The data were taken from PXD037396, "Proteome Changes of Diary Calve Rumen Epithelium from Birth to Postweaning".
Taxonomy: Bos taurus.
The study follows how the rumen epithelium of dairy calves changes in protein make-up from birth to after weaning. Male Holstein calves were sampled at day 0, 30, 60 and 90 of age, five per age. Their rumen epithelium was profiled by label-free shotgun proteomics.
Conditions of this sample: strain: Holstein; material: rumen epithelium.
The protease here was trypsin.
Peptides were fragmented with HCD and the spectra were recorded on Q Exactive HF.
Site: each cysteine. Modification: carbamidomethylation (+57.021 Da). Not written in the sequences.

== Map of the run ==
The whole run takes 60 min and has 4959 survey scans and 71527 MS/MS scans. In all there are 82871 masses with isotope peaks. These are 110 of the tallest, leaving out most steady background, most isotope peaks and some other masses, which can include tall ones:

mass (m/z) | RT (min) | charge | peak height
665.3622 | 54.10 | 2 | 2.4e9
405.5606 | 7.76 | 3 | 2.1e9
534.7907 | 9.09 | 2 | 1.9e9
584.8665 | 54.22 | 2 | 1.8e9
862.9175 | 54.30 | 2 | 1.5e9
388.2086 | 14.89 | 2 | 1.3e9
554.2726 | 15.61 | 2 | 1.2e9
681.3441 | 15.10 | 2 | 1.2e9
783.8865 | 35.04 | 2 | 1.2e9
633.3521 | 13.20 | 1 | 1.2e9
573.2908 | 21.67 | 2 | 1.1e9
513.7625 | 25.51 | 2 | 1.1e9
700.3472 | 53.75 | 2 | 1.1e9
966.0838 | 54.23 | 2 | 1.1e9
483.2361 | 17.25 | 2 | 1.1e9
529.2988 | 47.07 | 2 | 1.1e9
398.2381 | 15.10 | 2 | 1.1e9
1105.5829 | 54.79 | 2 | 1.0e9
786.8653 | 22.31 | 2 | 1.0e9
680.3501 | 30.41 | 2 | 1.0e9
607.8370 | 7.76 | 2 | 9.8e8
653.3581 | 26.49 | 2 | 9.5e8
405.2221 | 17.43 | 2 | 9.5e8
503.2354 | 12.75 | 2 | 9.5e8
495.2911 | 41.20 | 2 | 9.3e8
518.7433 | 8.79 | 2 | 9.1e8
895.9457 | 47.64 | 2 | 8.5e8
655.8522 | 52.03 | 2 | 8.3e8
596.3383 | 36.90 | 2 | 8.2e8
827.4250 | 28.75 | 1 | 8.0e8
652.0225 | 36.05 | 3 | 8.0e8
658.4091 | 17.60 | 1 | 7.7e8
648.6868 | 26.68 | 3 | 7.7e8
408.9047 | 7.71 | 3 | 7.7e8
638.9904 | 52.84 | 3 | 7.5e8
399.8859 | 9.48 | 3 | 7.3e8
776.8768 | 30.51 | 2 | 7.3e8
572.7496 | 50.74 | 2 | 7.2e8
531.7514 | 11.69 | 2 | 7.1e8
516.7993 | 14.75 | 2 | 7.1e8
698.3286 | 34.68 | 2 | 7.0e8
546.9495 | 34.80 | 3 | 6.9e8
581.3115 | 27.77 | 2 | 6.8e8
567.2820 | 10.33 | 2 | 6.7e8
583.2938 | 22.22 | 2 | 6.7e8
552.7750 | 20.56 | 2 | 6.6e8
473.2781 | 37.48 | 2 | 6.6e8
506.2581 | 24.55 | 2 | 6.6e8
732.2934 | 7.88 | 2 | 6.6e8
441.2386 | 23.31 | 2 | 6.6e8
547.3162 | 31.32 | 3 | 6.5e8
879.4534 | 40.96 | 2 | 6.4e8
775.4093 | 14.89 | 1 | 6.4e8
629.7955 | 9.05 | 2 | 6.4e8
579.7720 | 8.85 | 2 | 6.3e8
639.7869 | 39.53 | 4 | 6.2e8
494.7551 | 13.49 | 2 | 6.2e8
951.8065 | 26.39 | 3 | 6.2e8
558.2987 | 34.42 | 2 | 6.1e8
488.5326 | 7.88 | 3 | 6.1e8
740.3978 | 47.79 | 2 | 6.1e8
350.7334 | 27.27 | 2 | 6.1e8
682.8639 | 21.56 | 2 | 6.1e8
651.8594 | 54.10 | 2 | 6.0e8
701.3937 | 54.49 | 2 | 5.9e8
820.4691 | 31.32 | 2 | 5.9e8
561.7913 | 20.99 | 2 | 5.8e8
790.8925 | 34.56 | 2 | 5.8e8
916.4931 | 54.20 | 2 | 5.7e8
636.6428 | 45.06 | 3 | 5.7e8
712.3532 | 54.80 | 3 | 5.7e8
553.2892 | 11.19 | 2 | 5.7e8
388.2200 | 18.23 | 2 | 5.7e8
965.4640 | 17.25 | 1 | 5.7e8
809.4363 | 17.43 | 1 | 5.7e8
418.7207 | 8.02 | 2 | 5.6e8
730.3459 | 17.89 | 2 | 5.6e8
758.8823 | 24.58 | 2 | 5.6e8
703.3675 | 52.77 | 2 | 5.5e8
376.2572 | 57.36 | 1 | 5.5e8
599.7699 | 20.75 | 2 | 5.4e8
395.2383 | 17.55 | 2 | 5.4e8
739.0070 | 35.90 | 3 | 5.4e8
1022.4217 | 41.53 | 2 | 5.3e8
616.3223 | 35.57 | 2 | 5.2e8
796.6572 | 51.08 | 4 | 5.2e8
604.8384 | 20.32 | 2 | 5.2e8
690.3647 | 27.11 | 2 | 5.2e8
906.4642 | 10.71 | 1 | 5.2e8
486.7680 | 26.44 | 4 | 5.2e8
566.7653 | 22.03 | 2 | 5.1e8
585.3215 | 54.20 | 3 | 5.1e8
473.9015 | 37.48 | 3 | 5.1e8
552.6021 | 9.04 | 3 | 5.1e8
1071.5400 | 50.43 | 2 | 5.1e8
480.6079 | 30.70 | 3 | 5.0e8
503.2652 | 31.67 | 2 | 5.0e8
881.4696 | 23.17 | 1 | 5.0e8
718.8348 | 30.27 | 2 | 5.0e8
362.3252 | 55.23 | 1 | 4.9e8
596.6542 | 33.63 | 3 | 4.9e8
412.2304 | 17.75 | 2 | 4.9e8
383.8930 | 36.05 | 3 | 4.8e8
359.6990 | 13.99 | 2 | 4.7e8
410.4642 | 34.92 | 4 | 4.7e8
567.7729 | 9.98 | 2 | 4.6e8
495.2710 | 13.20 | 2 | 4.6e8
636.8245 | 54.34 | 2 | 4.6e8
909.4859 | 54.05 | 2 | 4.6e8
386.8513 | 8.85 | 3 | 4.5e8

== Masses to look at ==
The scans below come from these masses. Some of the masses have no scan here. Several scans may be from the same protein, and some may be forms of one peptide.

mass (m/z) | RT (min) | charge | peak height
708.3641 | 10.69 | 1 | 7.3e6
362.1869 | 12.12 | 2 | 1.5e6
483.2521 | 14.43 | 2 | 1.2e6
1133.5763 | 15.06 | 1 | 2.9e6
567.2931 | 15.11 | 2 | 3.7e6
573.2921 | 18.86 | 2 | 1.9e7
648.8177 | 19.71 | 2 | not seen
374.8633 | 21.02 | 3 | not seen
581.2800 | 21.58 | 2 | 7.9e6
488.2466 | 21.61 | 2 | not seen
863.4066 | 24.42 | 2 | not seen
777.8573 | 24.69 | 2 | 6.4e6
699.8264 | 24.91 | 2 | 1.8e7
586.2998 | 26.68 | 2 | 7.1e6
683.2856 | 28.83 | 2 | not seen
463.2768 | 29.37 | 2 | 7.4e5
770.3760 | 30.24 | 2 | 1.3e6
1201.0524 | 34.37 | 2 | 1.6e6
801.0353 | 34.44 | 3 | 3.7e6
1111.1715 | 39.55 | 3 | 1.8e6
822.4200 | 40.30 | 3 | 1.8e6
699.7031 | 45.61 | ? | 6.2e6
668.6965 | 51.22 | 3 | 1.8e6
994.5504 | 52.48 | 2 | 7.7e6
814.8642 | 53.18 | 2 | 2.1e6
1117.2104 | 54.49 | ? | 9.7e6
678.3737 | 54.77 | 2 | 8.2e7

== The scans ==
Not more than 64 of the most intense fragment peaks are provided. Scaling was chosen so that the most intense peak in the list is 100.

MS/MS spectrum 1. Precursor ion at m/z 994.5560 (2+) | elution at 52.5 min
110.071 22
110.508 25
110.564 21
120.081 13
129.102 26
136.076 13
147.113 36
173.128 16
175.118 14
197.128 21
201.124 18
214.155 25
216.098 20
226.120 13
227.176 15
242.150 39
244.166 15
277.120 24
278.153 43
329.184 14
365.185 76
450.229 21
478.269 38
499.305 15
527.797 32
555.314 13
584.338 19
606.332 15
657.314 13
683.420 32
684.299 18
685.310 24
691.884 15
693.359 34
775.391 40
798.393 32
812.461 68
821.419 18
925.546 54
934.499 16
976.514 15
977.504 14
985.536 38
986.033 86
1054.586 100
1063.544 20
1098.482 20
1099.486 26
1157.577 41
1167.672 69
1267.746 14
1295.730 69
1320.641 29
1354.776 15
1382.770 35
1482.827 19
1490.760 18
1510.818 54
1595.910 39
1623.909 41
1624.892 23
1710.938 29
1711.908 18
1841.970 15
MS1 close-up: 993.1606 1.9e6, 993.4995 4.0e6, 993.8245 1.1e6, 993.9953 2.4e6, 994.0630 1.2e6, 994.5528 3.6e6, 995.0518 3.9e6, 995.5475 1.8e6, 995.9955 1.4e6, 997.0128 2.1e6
Peak annotations:
* 1054.586 = b9
* 986.033 = prec-NH3++
* 365.185 = y3
* 1167.672 = b10
* 1295.730 = b11
* 812.461 = b7
* 1510.818 = b13
* 925.546 = b8
* 278.153 = y2
* 1623.909 = b14
* 242.150 = internal-LQ
* 1595.910 = a14
* 478.269 = y4
* 985.536 = prec-H2O++
* 147.113 = y1
* 1382.770 = b12
* 693.359 = y6
* 527.797 = b9++
* 683.420 = b6
* 1710.938 = b15
* 129.102 = y1-H2O
* 214.155 = internal-LQ-CO
* 216.098 = internal-QS
* 1063.544 = y9
* 1482.827 = a13
* 584.338 = b10++
* 821.419 = y7
* 201.124 = internal-LS
* 934.499 = y8
* 173.128 = internal-LS-CO
* 691.884 = b12++
* 1841.970 = b16
* 606.332 = y5
* 1354.776 = a12
* 329.184 = internal-LQS
Top candidate: RTLQALEIELQSQLSMK
Match confidence: very likely
Probably mixed in: AIAELGIYPAVDPLDSTSR, 2+, precursor 994.52. Ions: y1 175.118, y4 450.229, b6 555.314, y7 775.391, y11 1157.577, y12 1320.641

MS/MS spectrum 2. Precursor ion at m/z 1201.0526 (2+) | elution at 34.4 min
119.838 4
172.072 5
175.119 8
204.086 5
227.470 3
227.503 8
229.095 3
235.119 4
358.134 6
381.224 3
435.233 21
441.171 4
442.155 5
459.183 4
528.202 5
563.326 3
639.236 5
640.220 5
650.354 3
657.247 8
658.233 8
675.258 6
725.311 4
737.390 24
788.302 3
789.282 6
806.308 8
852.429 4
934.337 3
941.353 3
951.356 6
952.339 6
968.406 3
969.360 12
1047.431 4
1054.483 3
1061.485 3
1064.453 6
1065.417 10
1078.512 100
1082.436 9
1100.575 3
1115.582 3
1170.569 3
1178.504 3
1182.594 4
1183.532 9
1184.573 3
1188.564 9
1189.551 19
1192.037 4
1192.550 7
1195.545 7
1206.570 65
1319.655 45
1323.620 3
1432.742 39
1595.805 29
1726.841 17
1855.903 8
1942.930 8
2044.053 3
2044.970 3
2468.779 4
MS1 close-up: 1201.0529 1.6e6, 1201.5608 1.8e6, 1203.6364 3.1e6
Peak annotations:
* 1078.512 = y9
* 1206.570 = y10
* 1319.655 = y11
* 1432.742 = y12
* 1595.805 = y13
* 737.390 = y6
* 435.233 = y3
* 1189.551 = y10-NH3
* 1726.841 = y14
* 969.360 = b9
* 1065.417 = b10-NH3
* 1082.436 = b10
* 1188.564 = y10-H2O
* 657.247 = b7-H2O
* 658.233 = b7-NH3
* 1942.930 = y16
* 806.308 = b8
* 1855.903 = y15
* 175.119 = y1
* 1192.550 = prec-NH3++
* 1195.545 = b11
* 789.282 = b8-NH3
* 952.339 = b9-NH3
* 358.134 = b4
* 1064.453 = b10-H2O
* 951.356 = b9-H2O
* 675.258 = b7
* 172.072 = b2
* 528.202 = b6-H2O
* 442.155 = b5-NH3
* 852.429 = y7
* 441.171 = b5-H2O
* 459.183 = b5
* 1192.037 = prec-H2O++
* 1178.504 = b11-NH3
* 1061.485 = y9-NH3
* 229.095 = b3
* 563.326 = y4
* 650.354 = y5
* 788.302 = b8-H2O
Top candidate: NGGETSEMYLIQPEDSSKPYR
Match confidence: near certain

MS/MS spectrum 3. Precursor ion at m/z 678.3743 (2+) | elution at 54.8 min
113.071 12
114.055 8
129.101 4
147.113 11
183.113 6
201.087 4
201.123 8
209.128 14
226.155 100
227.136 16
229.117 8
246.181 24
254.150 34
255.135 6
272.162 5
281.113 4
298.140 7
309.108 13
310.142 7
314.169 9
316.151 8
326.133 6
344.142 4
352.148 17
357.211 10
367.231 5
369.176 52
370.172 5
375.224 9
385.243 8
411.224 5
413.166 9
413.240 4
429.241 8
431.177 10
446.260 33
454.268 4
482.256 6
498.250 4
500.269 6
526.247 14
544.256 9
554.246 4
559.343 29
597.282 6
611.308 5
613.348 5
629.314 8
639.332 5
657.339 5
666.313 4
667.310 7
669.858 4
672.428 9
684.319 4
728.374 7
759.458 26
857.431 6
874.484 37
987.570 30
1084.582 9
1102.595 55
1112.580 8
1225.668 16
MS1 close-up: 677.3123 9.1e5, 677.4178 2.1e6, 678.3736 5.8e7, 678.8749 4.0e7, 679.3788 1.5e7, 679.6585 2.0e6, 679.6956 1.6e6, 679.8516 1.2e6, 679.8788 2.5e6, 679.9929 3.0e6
Peak annotations:
* 226.155 = b2
* 559.343 = y5
* 246.181 = y2
* 209.128 = b2-NH3
* 147.113 = y1
* 357.211 = internal-KDL
* 672.428 = y6
* 314.169 = internal-LEA
* 1112.580 = y10-H2O
* 684.319 = b6
* 666.313 = b6-H2O
* 413.240 = internal-EALV
* 129.101 = y1-H2O
* 669.858 = prec-NH3++
* 454.268 = b4
Top candidate: PKDLDDLEALVK
Match confidence: likely

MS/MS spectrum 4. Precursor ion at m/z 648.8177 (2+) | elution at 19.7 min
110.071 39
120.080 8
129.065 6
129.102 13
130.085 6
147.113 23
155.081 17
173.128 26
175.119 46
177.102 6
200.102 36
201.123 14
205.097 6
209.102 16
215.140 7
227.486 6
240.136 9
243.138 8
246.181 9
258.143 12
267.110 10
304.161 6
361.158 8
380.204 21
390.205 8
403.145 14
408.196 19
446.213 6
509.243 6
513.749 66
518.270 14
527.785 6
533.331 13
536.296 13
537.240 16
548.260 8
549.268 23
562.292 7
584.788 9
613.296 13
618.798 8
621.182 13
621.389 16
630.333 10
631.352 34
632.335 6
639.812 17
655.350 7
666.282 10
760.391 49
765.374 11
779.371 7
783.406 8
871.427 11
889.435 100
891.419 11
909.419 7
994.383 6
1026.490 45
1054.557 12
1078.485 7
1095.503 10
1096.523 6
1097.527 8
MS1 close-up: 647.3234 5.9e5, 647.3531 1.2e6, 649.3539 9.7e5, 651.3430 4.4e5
Peak annotations:
* 889.435 = y7
* 513.749 = y8++
* 760.391 = y6
* 175.119 = y1
* 1026.490 = y8
* 110.071 = Imm-H
* 200.102 = b3
* 631.352 = y5
* 549.268 = y9++
* 380.204 = a5
* 408.196 = b5
* 639.812 = prec-H2O++
* 537.240 = b6
* 209.102 = internal-AH
* 518.270 = y4
* 613.296 = y11++
* 871.427 = y7-H2O
* 267.110 = internal-HE
* 666.282 = b7
* 584.788 = y10++
* 1097.527 = y9
* 390.205 = y3
* 779.371 = b8
* 509.243 = b10-H2O++
* 129.065 = b2
Top candidate: AGAAHEELQQSR
Match confidence: near certain

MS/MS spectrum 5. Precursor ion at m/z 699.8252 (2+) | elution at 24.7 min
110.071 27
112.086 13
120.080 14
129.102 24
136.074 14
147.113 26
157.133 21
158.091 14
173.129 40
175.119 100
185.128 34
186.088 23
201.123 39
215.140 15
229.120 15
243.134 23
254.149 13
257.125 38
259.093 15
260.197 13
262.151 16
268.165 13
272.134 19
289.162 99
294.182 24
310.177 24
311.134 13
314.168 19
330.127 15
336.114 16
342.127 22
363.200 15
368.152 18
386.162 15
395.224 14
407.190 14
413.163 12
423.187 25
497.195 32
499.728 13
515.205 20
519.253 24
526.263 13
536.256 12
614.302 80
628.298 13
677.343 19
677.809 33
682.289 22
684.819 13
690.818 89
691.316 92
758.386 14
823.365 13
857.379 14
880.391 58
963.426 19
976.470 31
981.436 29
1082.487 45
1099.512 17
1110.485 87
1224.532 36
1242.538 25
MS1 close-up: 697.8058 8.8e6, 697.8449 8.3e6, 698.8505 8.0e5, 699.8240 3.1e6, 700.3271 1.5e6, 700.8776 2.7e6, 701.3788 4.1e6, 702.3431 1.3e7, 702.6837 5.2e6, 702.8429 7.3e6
Peak annotations: no ion series assigned
Top candidate: no peptide assigned

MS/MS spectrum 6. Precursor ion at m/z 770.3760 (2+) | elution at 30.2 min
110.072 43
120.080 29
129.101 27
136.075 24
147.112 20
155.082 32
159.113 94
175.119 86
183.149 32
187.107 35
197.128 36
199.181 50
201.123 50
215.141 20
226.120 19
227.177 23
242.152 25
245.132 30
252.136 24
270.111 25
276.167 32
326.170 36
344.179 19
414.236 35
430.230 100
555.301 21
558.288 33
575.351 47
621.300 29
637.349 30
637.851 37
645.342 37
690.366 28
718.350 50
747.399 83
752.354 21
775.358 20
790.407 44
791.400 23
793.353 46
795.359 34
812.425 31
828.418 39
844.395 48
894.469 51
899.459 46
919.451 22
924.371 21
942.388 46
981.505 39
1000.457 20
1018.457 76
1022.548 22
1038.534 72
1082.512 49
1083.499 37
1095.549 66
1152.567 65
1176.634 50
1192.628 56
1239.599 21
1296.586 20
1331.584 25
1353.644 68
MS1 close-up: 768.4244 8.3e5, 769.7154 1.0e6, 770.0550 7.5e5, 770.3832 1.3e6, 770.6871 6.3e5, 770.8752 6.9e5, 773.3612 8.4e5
Peak annotations:
* 159.113 = a2
* 175.119 = y1
* 747.399 = y7
* 1038.534 = y10
* 1353.644 = y15
* 1095.549 = y11
* 1152.567 = y12
* 894.469 = y8
* 718.350 = y16-NH3++
* 575.351 = y5
* 793.353 = b10
* 981.505 = y9
* 187.107 = b2
* 276.167 = y2
* 120.080 = Imm-F
* 1239.599 = y13
* 226.120 = b3-H2O
Top candidate: SVGGSGGGSFGDSLVTR
Match confidence: near certain

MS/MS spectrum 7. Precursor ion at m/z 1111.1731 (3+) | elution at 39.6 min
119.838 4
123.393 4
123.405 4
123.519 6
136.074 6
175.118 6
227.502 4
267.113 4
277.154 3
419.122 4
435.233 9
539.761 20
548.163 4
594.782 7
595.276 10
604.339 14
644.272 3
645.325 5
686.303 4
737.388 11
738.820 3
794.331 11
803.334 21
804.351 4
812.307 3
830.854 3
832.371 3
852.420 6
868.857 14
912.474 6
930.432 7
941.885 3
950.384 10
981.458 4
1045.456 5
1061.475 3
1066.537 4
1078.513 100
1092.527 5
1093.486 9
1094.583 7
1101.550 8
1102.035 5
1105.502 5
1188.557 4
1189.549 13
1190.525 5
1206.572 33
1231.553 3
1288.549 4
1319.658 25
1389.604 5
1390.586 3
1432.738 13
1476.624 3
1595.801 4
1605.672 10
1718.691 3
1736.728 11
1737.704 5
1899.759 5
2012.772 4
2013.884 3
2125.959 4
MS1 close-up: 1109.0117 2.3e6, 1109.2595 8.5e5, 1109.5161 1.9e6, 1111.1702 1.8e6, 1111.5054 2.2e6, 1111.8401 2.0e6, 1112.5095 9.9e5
Relative to scan 2, the neutral mass is about 930.41 Da heavier. Shared peaks include scan 2's y3, y6, y7, y9, y10, y11, y12 and y13. Shifted by that mass: scan 2's b4 to 1288.549 (b11 here), b5 to 1389.604 (b12 here), b7 to 1605.672 (b14 here), b8 to 1736.728 (b15 here), b9 to 1899.759 (b16 here).
Peak annotations:
* 1078.513 = y9
* 1206.572 = y10
* 1319.658 = y11
* 803.334 = b14++
* 539.761 = y9++
* 868.857 = b15++
* 1432.738 = y12
* 1189.549 = y10-NH3
* 794.331 = b14-H2O++
* 737.388 = y6
* 1736.728 = b15
* 1605.672 = b14
* 950.384 = b16++
* 595.276 = y10-NH3++
* 435.233 = y3
* 594.782 = y10-H2O++
* 930.432 = b7
* 852.420 = y7
* 136.074 = Imm-Y
* 175.118 = y1
* 1389.604 = b12
* 1045.456 = b8
* 1105.502 = prec-NH3+++
* 1899.759 = b16
* 981.458 = y8
* 1288.549 = b11
* 1188.557 = y10-H2O
* 419.122 = b3
* 548.163 = b4
* 686.303 = b12-H2O++
* 1595.801 = y13
* 2125.959 = b18
* 941.885 = b16-NH3++
* 1231.553 = b21-H2O++
* 1718.691 = b15-H2O
* 1061.475 = y9-NH3
* 1476.624 = b13
* 277.154 = internal-YL
* 738.820 = b13++
Top candidate: ECEEIIRN(+0.98)GGETSEMYLIQPEDSSKPYR
Match confidence: near certain

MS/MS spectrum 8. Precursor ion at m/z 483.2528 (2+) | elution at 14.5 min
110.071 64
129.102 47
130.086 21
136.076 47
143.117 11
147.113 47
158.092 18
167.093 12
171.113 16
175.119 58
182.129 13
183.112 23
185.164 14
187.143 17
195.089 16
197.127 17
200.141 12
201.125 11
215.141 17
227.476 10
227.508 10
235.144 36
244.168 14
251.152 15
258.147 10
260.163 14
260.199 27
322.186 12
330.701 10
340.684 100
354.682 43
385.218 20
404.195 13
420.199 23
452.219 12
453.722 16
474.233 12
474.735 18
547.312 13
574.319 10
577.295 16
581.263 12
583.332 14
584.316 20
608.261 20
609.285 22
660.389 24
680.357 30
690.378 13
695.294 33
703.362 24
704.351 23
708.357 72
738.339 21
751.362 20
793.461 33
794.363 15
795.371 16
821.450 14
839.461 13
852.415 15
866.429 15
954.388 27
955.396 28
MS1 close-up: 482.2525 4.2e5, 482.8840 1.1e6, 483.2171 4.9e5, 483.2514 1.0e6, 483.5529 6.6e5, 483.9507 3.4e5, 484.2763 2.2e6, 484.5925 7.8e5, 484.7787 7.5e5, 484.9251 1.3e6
Peak annotations:
* 147.113 = y1
* 129.102 = y1-H2O
* 130.086 = y1-NH3
* 751.362 = y7
* 474.735 = prec-NH3++
* 187.143 = a2
* 197.127 = b2-H2O
* 215.141 = b2
* 852.415 = y8
* 452.219 = y4
* 581.263 = y5
Top candidate: LTAVESSMK
Match confidence: very likely

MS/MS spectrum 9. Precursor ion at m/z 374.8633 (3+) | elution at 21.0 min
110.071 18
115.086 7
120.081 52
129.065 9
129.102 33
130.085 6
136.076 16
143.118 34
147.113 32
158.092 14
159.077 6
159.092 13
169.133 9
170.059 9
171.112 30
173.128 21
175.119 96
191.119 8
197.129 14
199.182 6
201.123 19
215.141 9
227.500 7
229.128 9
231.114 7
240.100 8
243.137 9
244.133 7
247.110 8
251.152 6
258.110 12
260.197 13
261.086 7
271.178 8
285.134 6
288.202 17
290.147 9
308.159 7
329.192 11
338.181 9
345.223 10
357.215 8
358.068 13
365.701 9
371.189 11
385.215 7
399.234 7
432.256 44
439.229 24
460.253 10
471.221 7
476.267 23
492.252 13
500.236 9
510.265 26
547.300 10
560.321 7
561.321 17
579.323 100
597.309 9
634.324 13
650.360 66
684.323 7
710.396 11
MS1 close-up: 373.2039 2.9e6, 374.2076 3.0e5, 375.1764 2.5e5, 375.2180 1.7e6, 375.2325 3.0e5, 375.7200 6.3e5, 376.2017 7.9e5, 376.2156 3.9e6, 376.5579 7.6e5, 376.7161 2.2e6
Peak annotations:
* 175.119 = y1
* 510.265 = y4
* 439.229 = y3
* 136.076 = Imm-Y
* 158.092 = y1-NH3
* 492.252 = y4-H2O
* 371.189 = b3
* 243.137 = b2
* 215.141 = a2
* 338.181 = y2
* 500.236 = b4
Top candidate: LEQEIATYR
Match confidence: near certain

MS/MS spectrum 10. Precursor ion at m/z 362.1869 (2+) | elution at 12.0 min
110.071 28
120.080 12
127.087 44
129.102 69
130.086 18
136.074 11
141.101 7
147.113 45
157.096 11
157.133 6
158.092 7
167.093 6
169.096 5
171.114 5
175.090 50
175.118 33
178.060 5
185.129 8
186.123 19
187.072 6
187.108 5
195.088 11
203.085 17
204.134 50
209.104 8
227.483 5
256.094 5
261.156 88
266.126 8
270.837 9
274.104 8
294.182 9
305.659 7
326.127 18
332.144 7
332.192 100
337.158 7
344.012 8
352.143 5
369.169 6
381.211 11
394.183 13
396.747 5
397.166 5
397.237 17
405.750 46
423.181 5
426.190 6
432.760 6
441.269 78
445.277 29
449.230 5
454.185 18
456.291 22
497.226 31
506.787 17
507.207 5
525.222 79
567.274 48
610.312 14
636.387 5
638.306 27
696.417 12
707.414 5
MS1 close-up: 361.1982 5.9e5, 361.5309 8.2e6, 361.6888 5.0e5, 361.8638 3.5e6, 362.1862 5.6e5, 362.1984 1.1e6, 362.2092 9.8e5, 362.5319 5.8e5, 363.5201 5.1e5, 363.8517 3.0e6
Peak annotations: no ion series assigned
Top candidate: none found

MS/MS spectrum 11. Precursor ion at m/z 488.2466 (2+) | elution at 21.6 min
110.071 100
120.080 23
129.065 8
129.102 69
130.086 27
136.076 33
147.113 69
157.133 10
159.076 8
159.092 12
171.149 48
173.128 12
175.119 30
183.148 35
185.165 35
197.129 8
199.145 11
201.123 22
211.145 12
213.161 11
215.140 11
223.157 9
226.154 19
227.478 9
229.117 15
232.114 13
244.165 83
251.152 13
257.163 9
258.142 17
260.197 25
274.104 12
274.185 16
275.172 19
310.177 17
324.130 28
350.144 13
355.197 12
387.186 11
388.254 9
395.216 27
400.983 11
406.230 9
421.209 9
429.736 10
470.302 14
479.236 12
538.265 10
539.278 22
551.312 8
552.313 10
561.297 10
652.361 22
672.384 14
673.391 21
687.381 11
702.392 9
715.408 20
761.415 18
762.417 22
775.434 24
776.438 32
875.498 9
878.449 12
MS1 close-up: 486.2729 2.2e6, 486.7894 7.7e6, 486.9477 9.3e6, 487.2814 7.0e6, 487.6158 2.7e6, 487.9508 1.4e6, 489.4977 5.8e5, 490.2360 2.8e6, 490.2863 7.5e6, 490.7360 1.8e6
Peak annotations:
* 110.071 = Imm-H
* 147.113 = y1
* 129.102 = y1-H2O
* 136.076 = Imm-Y
* 324.130 = b3
* 395.216 = y6++
* 130.086 = y1-NH3
* 539.278 = y4
* 652.361 = y5
* 310.177 = y2
* 479.236 = prec-H2O++
* 538.265 = b5
* 421.209 = y3-NH3
* 159.076 = a2
Top candidate: DAHLTQYK
Match confidence: near certain

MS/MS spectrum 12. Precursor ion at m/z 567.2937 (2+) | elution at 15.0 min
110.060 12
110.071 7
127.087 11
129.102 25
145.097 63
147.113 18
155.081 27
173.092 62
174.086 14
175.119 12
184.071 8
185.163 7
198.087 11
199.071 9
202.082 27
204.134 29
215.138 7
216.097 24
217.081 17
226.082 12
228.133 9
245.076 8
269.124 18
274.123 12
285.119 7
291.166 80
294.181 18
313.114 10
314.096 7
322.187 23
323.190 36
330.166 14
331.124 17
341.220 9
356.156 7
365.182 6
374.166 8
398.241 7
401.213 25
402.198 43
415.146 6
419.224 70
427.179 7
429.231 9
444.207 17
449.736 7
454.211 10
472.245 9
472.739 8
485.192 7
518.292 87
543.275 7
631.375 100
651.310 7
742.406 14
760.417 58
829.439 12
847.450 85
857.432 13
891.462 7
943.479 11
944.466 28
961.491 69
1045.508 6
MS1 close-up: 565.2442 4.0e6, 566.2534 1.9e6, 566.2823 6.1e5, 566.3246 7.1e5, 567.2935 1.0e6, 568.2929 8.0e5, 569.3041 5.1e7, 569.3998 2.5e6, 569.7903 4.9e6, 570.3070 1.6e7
Peak annotations:
* 631.375 = y6
* 518.292 = y5
* 847.450 = y8
* 291.166 = y3
* 419.224 = y4
* 961.491 = y9
* 145.097 = a2
* 173.092 = b2
* 760.417 = y7
* 402.198 = y4-NH3
* 204.134 = y2
* 944.466 = y9-NH3
* 202.082 = internal-NS
* 155.081 = b2-H2O
* 401.213 = y4-H2O
* 129.102 = y1-H2O
* 216.097 = internal-TN
* 147.113 = y1
* 269.124 = b3-H2O
* 444.207 = internal-NSEL
* 217.081 = internal-SE
* 331.124 = internal-NSE
* 174.086 = internal-NS-CO
* 742.406 = y7-H2O
* 330.166 = internal-SEL
* 829.439 = y8-H2O
* 198.087 = internal-TN-H2O
* 943.479 = y9-H2O
* 313.114 = internal-NSE-H2O
* 341.220 = internal-LVQ
* 228.133 = internal-VQ
* 199.071 = internal-SE-H2O
* 472.245 = y9-H2O++
* 429.231 = internal-SELV
* 472.739 = y9-NH3++
* 184.071 = internal-NS-H2O
* 374.166 = b4
* 356.156 = b4-H2O
* 1045.508 = y10-NH3
Top candidate: ATNSELVQSGK
Match confidence: near certain

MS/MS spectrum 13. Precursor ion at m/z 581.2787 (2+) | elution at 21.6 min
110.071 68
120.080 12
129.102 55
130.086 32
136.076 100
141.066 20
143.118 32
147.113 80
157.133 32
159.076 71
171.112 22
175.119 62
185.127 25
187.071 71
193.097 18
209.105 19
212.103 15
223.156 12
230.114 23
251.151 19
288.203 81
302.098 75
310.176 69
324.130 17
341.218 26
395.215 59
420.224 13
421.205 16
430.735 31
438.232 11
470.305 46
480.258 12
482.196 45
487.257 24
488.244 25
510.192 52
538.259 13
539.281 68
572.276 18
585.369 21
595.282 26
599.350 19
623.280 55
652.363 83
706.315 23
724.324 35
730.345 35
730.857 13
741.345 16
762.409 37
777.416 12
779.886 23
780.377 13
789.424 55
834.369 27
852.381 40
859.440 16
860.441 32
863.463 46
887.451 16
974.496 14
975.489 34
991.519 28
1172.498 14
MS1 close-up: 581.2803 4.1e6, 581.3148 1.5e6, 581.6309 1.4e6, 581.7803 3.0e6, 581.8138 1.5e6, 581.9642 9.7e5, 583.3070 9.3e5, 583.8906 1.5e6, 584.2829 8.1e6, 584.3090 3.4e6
Compared with scan 11, this peptide measures about 186.06 Da heavier. The peaks in common include scan 11's y1, y2, y4, y5 and y6++. Shifted by that mass: that scan's b3 to 510.192 (b5 here), b5 to 724.324 (b7 here).
Peak annotations:
* 136.076 = Imm-Y
* 652.363 = y5
* 147.113 = y1
* 302.098 = b3
* 187.071 = b2
* 159.076 = a2
* 310.176 = y2
* 539.281 = y4
* 110.071 = Imm-H
* 395.215 = y6++
* 129.102 = y1-H2O
* 789.424 = y6
* 623.280 = b6
* 510.192 = b5
* 482.196 = a5
* 852.381 = b8
* 724.324 = b7
* 975.489 = y8
* 130.086 = y1-NH3
* 430.735 = y7++
* 834.369 = b8-H2O
* 595.282 = a6
* 488.244 = y8++
* 706.315 = b7-H2O
* 230.114 = internal-TQ
* 251.151 = internal-HL
* 209.105 = internal-AH
* 572.276 = prec-H2O++
* 324.130 = internal-DAH
* 421.205 = y3-NH3
* 212.103 = internal-TQ-H2O
* 420.224 = y3-H2O
* 480.258 = internal-HLTQ
* 223.156 = internal-HL-CO
* 438.232 = y3
Top candidate: GEDAHLTQYK
Match confidence: near certain

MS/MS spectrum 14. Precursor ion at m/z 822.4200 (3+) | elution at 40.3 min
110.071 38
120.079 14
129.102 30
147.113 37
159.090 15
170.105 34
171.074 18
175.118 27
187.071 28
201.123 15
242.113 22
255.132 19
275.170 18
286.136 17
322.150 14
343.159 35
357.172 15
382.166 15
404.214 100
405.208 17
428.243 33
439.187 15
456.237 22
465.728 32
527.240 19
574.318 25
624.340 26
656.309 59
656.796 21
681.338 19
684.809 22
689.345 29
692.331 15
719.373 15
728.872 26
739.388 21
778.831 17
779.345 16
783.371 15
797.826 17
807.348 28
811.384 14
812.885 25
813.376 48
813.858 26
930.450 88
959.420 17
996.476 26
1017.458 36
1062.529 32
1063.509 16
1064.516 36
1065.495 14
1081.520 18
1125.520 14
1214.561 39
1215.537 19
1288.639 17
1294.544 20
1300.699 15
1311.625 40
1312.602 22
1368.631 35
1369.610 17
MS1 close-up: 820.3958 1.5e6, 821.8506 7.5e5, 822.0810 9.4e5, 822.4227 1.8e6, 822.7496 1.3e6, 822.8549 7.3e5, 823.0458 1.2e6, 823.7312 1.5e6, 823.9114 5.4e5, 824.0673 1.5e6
Peak annotations: no ion series assigned
Top candidate: none found

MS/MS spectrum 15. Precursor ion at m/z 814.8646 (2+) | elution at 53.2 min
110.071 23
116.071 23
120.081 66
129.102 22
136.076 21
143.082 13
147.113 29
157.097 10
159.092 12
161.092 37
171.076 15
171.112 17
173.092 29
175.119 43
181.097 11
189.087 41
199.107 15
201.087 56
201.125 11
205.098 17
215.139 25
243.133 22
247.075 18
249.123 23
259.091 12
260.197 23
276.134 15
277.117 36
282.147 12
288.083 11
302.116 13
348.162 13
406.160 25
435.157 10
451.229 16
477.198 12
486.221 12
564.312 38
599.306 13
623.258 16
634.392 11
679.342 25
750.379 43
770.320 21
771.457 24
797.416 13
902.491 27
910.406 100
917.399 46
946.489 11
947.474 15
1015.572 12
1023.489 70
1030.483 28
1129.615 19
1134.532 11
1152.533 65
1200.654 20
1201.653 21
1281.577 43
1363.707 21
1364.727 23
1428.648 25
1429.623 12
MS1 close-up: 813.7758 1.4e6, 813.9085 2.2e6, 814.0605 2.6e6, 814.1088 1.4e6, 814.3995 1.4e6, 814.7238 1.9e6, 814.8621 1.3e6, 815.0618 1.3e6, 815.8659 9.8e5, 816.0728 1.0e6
Peak annotations:
* 910.406 = y7
* 1023.489 = y8
* 120.081 = Imm-F
* 1152.533 = y9
* 201.087 = b2
* 175.119 = y1
* 1281.577 = y10
* 750.379 = y6
* 564.312 = y4
* 277.117 = internal-EF
* 173.092 = a2
* 406.160 = internal-EFE
* 215.139 = internal-EL-CO
* 679.342 = y5
* 1428.648 = y11
* 249.123 = internal-EF-CO
* 243.133 = internal-EL
* 451.229 = y3
* 259.091 = internal-EE
* 477.198 = b4
* 1134.532 = y9-H2O
Top candidate: AEFEELCADLFER
Match confidence: near certain
Probably mixed in: STMDNPTTTQYANLMHNFILK, 3+, precursor 814.06. Ions: y1 147.113, b2 189.087, y2 260.197, b4 435.157, y5 634.392, y7 902.491, y8 1015.572, y9 1129.615, y10 1200.654

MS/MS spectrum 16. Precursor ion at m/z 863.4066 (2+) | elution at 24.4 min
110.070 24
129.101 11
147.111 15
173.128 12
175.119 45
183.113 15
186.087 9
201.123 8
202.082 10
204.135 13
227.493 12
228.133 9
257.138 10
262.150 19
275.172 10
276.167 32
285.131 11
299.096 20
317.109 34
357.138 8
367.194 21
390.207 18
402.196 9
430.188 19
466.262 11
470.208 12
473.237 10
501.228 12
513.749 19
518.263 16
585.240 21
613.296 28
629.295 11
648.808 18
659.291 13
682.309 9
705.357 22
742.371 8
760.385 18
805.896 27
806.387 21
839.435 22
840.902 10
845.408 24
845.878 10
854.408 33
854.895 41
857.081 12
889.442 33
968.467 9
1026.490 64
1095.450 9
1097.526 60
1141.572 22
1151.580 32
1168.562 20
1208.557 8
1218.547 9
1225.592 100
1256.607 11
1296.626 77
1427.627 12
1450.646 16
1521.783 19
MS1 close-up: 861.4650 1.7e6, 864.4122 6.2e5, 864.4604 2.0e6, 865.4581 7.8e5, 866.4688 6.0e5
Compared with scan 4, the neutral mass is about 429.18 Da heavier. Recurring here: that scan's y3, y4, y6, y7, y8, y8++, y9 and y11++. Moved by the same mass: scan 4's b3 to 629.295 (b7 here), b7 to 1095.450 (b11 here), b8 to 1208.557 (b12 here).
Peak annotations:
* 1225.592 = y11
* 1296.626 = y12
* 1026.490 = y8
* 1097.526 = y9
* 175.119 = y1
* 854.895 = prec-NH3++
* 317.109 = b3
* 854.408 = prec-H2O++
* 889.442 = y7
* 613.296 = y11++
* 110.070 = Imm-H
* 705.357 = y13++
* 806.387 = y15++
* 299.096 = b3-H2O
* 1168.562 = y10
* 430.188 = b4
* 262.150 = y2
* 513.749 = y8++
* 760.385 = y6
* 648.808 = y12++
* 390.207 = y3
* 518.263 = y4
* 501.228 = b5
* 629.295 = b7
* 473.237 = a5
* 202.082 = b2
* 402.196 = a4
* 1095.450 = b11
* 682.309 = b8-H2O
* 742.371 = y6-H2O
* 1208.557 = b12
Top candidate: NSN(+0.98)LAGAAHEELQQSR
Match confidence: likely
Not ruled out: N(+0.98)SNLAGAAHEELQQSR, long shot
Too few site-determining ions to place the modification firmly.

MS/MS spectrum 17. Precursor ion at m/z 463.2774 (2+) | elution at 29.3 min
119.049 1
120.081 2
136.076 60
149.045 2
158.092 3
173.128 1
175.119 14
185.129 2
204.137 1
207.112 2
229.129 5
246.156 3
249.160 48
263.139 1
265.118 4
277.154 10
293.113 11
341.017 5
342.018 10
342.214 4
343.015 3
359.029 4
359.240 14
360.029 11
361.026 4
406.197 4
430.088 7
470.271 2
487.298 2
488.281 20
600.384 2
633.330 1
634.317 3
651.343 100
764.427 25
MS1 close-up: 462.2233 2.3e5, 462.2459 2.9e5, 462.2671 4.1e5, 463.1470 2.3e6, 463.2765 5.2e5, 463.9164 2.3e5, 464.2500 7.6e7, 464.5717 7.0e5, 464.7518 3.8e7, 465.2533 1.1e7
Peak annotations:
* 175.119 = y1
* 158.092 = y1-NH3
* 470.271 = y4-NH3
* 600.384 = y5
* 487.298 = y4
Top candidate: EPVLAQLR
Match confidence: toss-up
Not ruled out: EPVLQALR, long shot
These differ by one swap of neighbours.

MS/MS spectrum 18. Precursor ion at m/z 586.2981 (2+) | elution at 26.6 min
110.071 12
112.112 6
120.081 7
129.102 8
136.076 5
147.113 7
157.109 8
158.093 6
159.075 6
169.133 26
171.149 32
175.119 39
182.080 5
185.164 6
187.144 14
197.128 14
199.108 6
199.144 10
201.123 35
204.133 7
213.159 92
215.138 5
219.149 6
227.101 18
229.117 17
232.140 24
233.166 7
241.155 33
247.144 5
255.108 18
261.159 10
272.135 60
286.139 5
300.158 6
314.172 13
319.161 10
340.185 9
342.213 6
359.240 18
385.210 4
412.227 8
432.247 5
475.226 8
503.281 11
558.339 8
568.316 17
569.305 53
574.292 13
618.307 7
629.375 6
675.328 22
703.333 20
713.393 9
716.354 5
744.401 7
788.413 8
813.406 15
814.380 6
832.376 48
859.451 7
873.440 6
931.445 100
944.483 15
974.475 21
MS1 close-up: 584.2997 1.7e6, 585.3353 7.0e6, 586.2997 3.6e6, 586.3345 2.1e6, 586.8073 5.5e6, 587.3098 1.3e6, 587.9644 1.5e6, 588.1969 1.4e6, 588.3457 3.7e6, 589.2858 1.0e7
Peak annotations:
* 931.445 = y8
* 213.159 = a2
* 832.376 = y7
* 175.119 = y1
* 241.155 = b2
* 232.140 = y2
* 703.333 = y6
* 574.292 = y5
* 157.109 = y1-H2O
* 475.226 = y4
* 158.093 = y1-NH3
Top candidate: (+26.02)-TIVEEVQDGR
Match confidence: likely

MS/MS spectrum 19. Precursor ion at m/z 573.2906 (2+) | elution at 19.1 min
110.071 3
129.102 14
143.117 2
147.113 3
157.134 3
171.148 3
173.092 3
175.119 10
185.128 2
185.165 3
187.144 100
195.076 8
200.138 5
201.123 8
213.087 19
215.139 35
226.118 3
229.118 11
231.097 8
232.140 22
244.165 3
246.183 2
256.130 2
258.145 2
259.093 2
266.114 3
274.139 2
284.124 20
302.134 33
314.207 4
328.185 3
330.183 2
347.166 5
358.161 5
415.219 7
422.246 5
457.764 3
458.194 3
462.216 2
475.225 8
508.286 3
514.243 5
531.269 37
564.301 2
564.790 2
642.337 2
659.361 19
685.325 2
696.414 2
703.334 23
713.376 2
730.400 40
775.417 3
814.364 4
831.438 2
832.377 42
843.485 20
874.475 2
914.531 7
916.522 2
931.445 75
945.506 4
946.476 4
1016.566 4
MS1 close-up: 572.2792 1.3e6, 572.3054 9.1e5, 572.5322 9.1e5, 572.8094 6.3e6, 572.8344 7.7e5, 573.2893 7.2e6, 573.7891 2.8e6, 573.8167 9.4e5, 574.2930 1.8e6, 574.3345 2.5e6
Peak annotations:
* 187.144 = a2
* 931.445 = y8
* 832.377 = y7
* 215.139 = b2
* 703.334 = y6
* 232.140 = y2
* 229.118 = internal-VE
* 175.119 = y1
* 475.225 = y4
* 201.123 = internal-VE-CO
* 231.097 = internal-EE-CO
* 347.166 = y3
* 358.161 = internal-VEE
* 314.207 = b3
* 814.364 = y7-H2O
* 458.194 = y4-NH3
* 685.325 = y6-H2O
* 259.093 = internal-EE
Top candidate: TIVEEVQDGR
Match confidence: near certain

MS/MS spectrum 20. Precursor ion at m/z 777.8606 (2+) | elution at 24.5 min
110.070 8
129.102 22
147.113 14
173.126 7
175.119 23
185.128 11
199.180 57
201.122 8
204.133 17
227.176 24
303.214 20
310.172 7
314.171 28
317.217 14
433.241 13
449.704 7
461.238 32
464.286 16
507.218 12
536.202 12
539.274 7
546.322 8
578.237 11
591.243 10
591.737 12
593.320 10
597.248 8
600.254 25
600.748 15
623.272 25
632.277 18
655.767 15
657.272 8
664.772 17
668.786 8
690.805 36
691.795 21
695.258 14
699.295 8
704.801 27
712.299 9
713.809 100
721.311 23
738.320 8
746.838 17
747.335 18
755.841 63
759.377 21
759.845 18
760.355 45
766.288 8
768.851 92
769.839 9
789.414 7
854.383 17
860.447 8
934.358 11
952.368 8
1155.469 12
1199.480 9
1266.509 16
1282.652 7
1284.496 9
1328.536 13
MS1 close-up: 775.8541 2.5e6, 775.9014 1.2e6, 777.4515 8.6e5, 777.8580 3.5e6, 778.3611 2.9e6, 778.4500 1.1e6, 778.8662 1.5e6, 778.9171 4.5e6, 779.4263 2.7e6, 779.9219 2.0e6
Relative to scan 13, this peptide measures about 393.16 Da heavier. Shared peaks include scan 13's y1, y2, y4 and y6. Moved by the same mass: that scan's b3 to 695.258 (b6 here).
Peak annotations:
* 768.851 = prec-H2O++
* 199.180 = a2
* 704.801 = b12++
* 600.254 = y10++
* 623.272 = b11++
* 227.176 = b2
* 721.311 = y12++
* 129.102 = y1-H2O
* 664.772 = y11++
* 655.767 = y11-H2O++
* 695.258 = b6
* 147.113 = y1
* 1328.536 = y11
* 507.218 = y8++
* 591.737 = y10-NH3++
* 591.243 = y10-H2O++
* 1199.480 = y10
* 712.299 = y12-H2O++
* 766.288 = b7
* 860.447 = y7
* 110.070 = Imm-H
* 539.274 = y4
* 310.172 = y2
* 789.414 = y6
Top candidate: LLEGEDAHLTQYK, carrying a calcium ion in place of two protons (+37.947 Da) at an undetermined site
Match confidence: very likely

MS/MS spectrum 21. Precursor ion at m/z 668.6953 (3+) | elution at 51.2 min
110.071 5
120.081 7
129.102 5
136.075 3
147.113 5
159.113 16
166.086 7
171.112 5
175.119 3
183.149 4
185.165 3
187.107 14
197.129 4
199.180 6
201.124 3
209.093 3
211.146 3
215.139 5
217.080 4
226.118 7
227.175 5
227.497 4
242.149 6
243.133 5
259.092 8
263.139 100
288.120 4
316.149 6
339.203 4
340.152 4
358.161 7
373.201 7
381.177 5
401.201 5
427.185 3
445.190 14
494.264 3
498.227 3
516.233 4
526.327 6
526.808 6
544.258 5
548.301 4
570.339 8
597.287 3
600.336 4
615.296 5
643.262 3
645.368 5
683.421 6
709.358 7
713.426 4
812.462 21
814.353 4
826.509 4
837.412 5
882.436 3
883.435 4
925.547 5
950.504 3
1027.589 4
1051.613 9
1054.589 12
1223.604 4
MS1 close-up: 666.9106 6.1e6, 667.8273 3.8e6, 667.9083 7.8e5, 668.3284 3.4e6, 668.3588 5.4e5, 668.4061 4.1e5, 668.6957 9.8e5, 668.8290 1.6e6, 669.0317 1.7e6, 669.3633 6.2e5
Against scan 1, this peptide measures about 15.97 Da heavier. Shared peaks include scan 1's b6, b7, b8, b9 and y1.
Peak annotations:
* 812.462 = b7
* 1054.589 = b9
* 570.339 = b5
* 709.358 = y6
* 683.421 = b6
* 925.547 = b8
* 381.177 = y3
* 147.113 = y1
* 837.412 = y7
* 129.102 = y1-H2O
* 950.504 = y8
* 494.264 = y4
Top candidate: RTLQALEIELQSQLSM(+15.99)K
Match confidence: near certain

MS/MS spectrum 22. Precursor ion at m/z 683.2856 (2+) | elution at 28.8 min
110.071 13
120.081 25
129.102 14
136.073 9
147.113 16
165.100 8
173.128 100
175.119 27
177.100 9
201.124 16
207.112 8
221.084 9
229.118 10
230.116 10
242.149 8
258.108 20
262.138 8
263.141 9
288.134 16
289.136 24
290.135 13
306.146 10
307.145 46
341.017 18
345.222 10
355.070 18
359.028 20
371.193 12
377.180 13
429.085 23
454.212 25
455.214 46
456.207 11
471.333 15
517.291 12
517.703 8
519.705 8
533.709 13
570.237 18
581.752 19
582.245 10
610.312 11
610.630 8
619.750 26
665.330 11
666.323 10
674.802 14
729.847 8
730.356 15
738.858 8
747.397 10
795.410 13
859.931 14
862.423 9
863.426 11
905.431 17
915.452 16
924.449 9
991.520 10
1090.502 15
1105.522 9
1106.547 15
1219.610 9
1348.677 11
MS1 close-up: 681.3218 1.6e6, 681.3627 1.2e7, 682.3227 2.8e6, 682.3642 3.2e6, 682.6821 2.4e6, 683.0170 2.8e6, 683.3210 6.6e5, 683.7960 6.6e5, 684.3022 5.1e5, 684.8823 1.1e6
Peak annotations:
* 175.119 = y1
* 905.431 = y7
* 1090.502 = y9
* 517.291 = y4
Top candidate: DCGQCEVGWVR
Match confidence: very likely

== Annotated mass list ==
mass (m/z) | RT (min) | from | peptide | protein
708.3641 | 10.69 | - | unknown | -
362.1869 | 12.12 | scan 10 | unknown | -
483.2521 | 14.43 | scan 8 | LTAVESSMK | EDC4
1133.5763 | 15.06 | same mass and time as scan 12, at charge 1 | ATNSELVQSGK | KRT17 (or a close relative)
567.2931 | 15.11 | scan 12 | ATNSELVQSGK | KRT17 (or a close relative)
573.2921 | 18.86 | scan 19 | TIVEEVQDGR | KRT17 (or a close relative)
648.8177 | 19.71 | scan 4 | AGAAHEELQQSR | LMNA
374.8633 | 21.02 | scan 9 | LEQEIATYR | KRT17 (or a close relative)
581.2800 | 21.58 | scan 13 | GEDAHLTQYK | KRT17 (or a close relative)
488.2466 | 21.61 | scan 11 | DAHLTQYK | KRT17 (or a close relative)
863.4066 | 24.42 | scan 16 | NSN(+0.98)LAGAAHEELQQSR (site uncertain) | LMNA
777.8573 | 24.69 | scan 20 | LLEGEDAHLTQYK plus a calcium ion in place of two protons (+37.947 Da), site not determined | KRT17 (or a close relative)
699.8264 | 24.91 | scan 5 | unknown | -
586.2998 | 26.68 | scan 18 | (+26.02)-TIVEEVQDGR (uncertain) | KRT17 (or a close relative), if the peptide is right
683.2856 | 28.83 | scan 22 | DCGQCEVGWVR | CRELD2
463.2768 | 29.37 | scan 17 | EPVLAQLR (uncertain) | EDC4, if the peptide is right
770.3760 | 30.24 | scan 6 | SVGGSGGGSFGDSLVTR | LMNA
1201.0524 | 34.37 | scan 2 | NGGETSEMYLIQPEDSSKPYR | a variant or close relative of FGB
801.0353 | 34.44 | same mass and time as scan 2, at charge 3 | NGGETSEMYLIQPEDSSKPYR | a variant or close relative of FGB
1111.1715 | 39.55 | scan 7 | ECEEIIRN(+0.98)GGETSEMYLIQPEDSSKPYR | a variant or close relative of FGB
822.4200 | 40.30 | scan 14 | unknown | -
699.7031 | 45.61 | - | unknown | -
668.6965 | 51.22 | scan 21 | RTLQALEIELQSQLSM(+15.99)K | KRT17 (or a close relative)
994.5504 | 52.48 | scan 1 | RTLQALEIELQSQLSMK | KRT17 (or a close relative)
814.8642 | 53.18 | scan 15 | AEFEELCADLFER | HYOU1
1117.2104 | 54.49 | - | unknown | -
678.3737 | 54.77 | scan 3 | PKDLDDLEALVK (uncertain) | -

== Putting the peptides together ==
- Scans 1, 9, 11, 12, 13, 19, 20 and 21: 7 peptides of Keratin, type I cytoskeletal 17 (KRT17, A1L595). These scans cover residues 295-305, 313-329, 385-393, 395-407 and 419-428 of its 441 residues. 1 of the peptides could also come from a close relative. Scan 18 may belong here too.
- Scans 2 and 7: 2 peptides of Fibrinogen beta chain (FGB, P02676) or of its close relatives.
- Scans 4, 6 and 16: 3 peptides of Prelamin-A/C (LMNA, A0AAA9SIS5). These scans cover residues 281-296 and 628-644 of its 716 residues.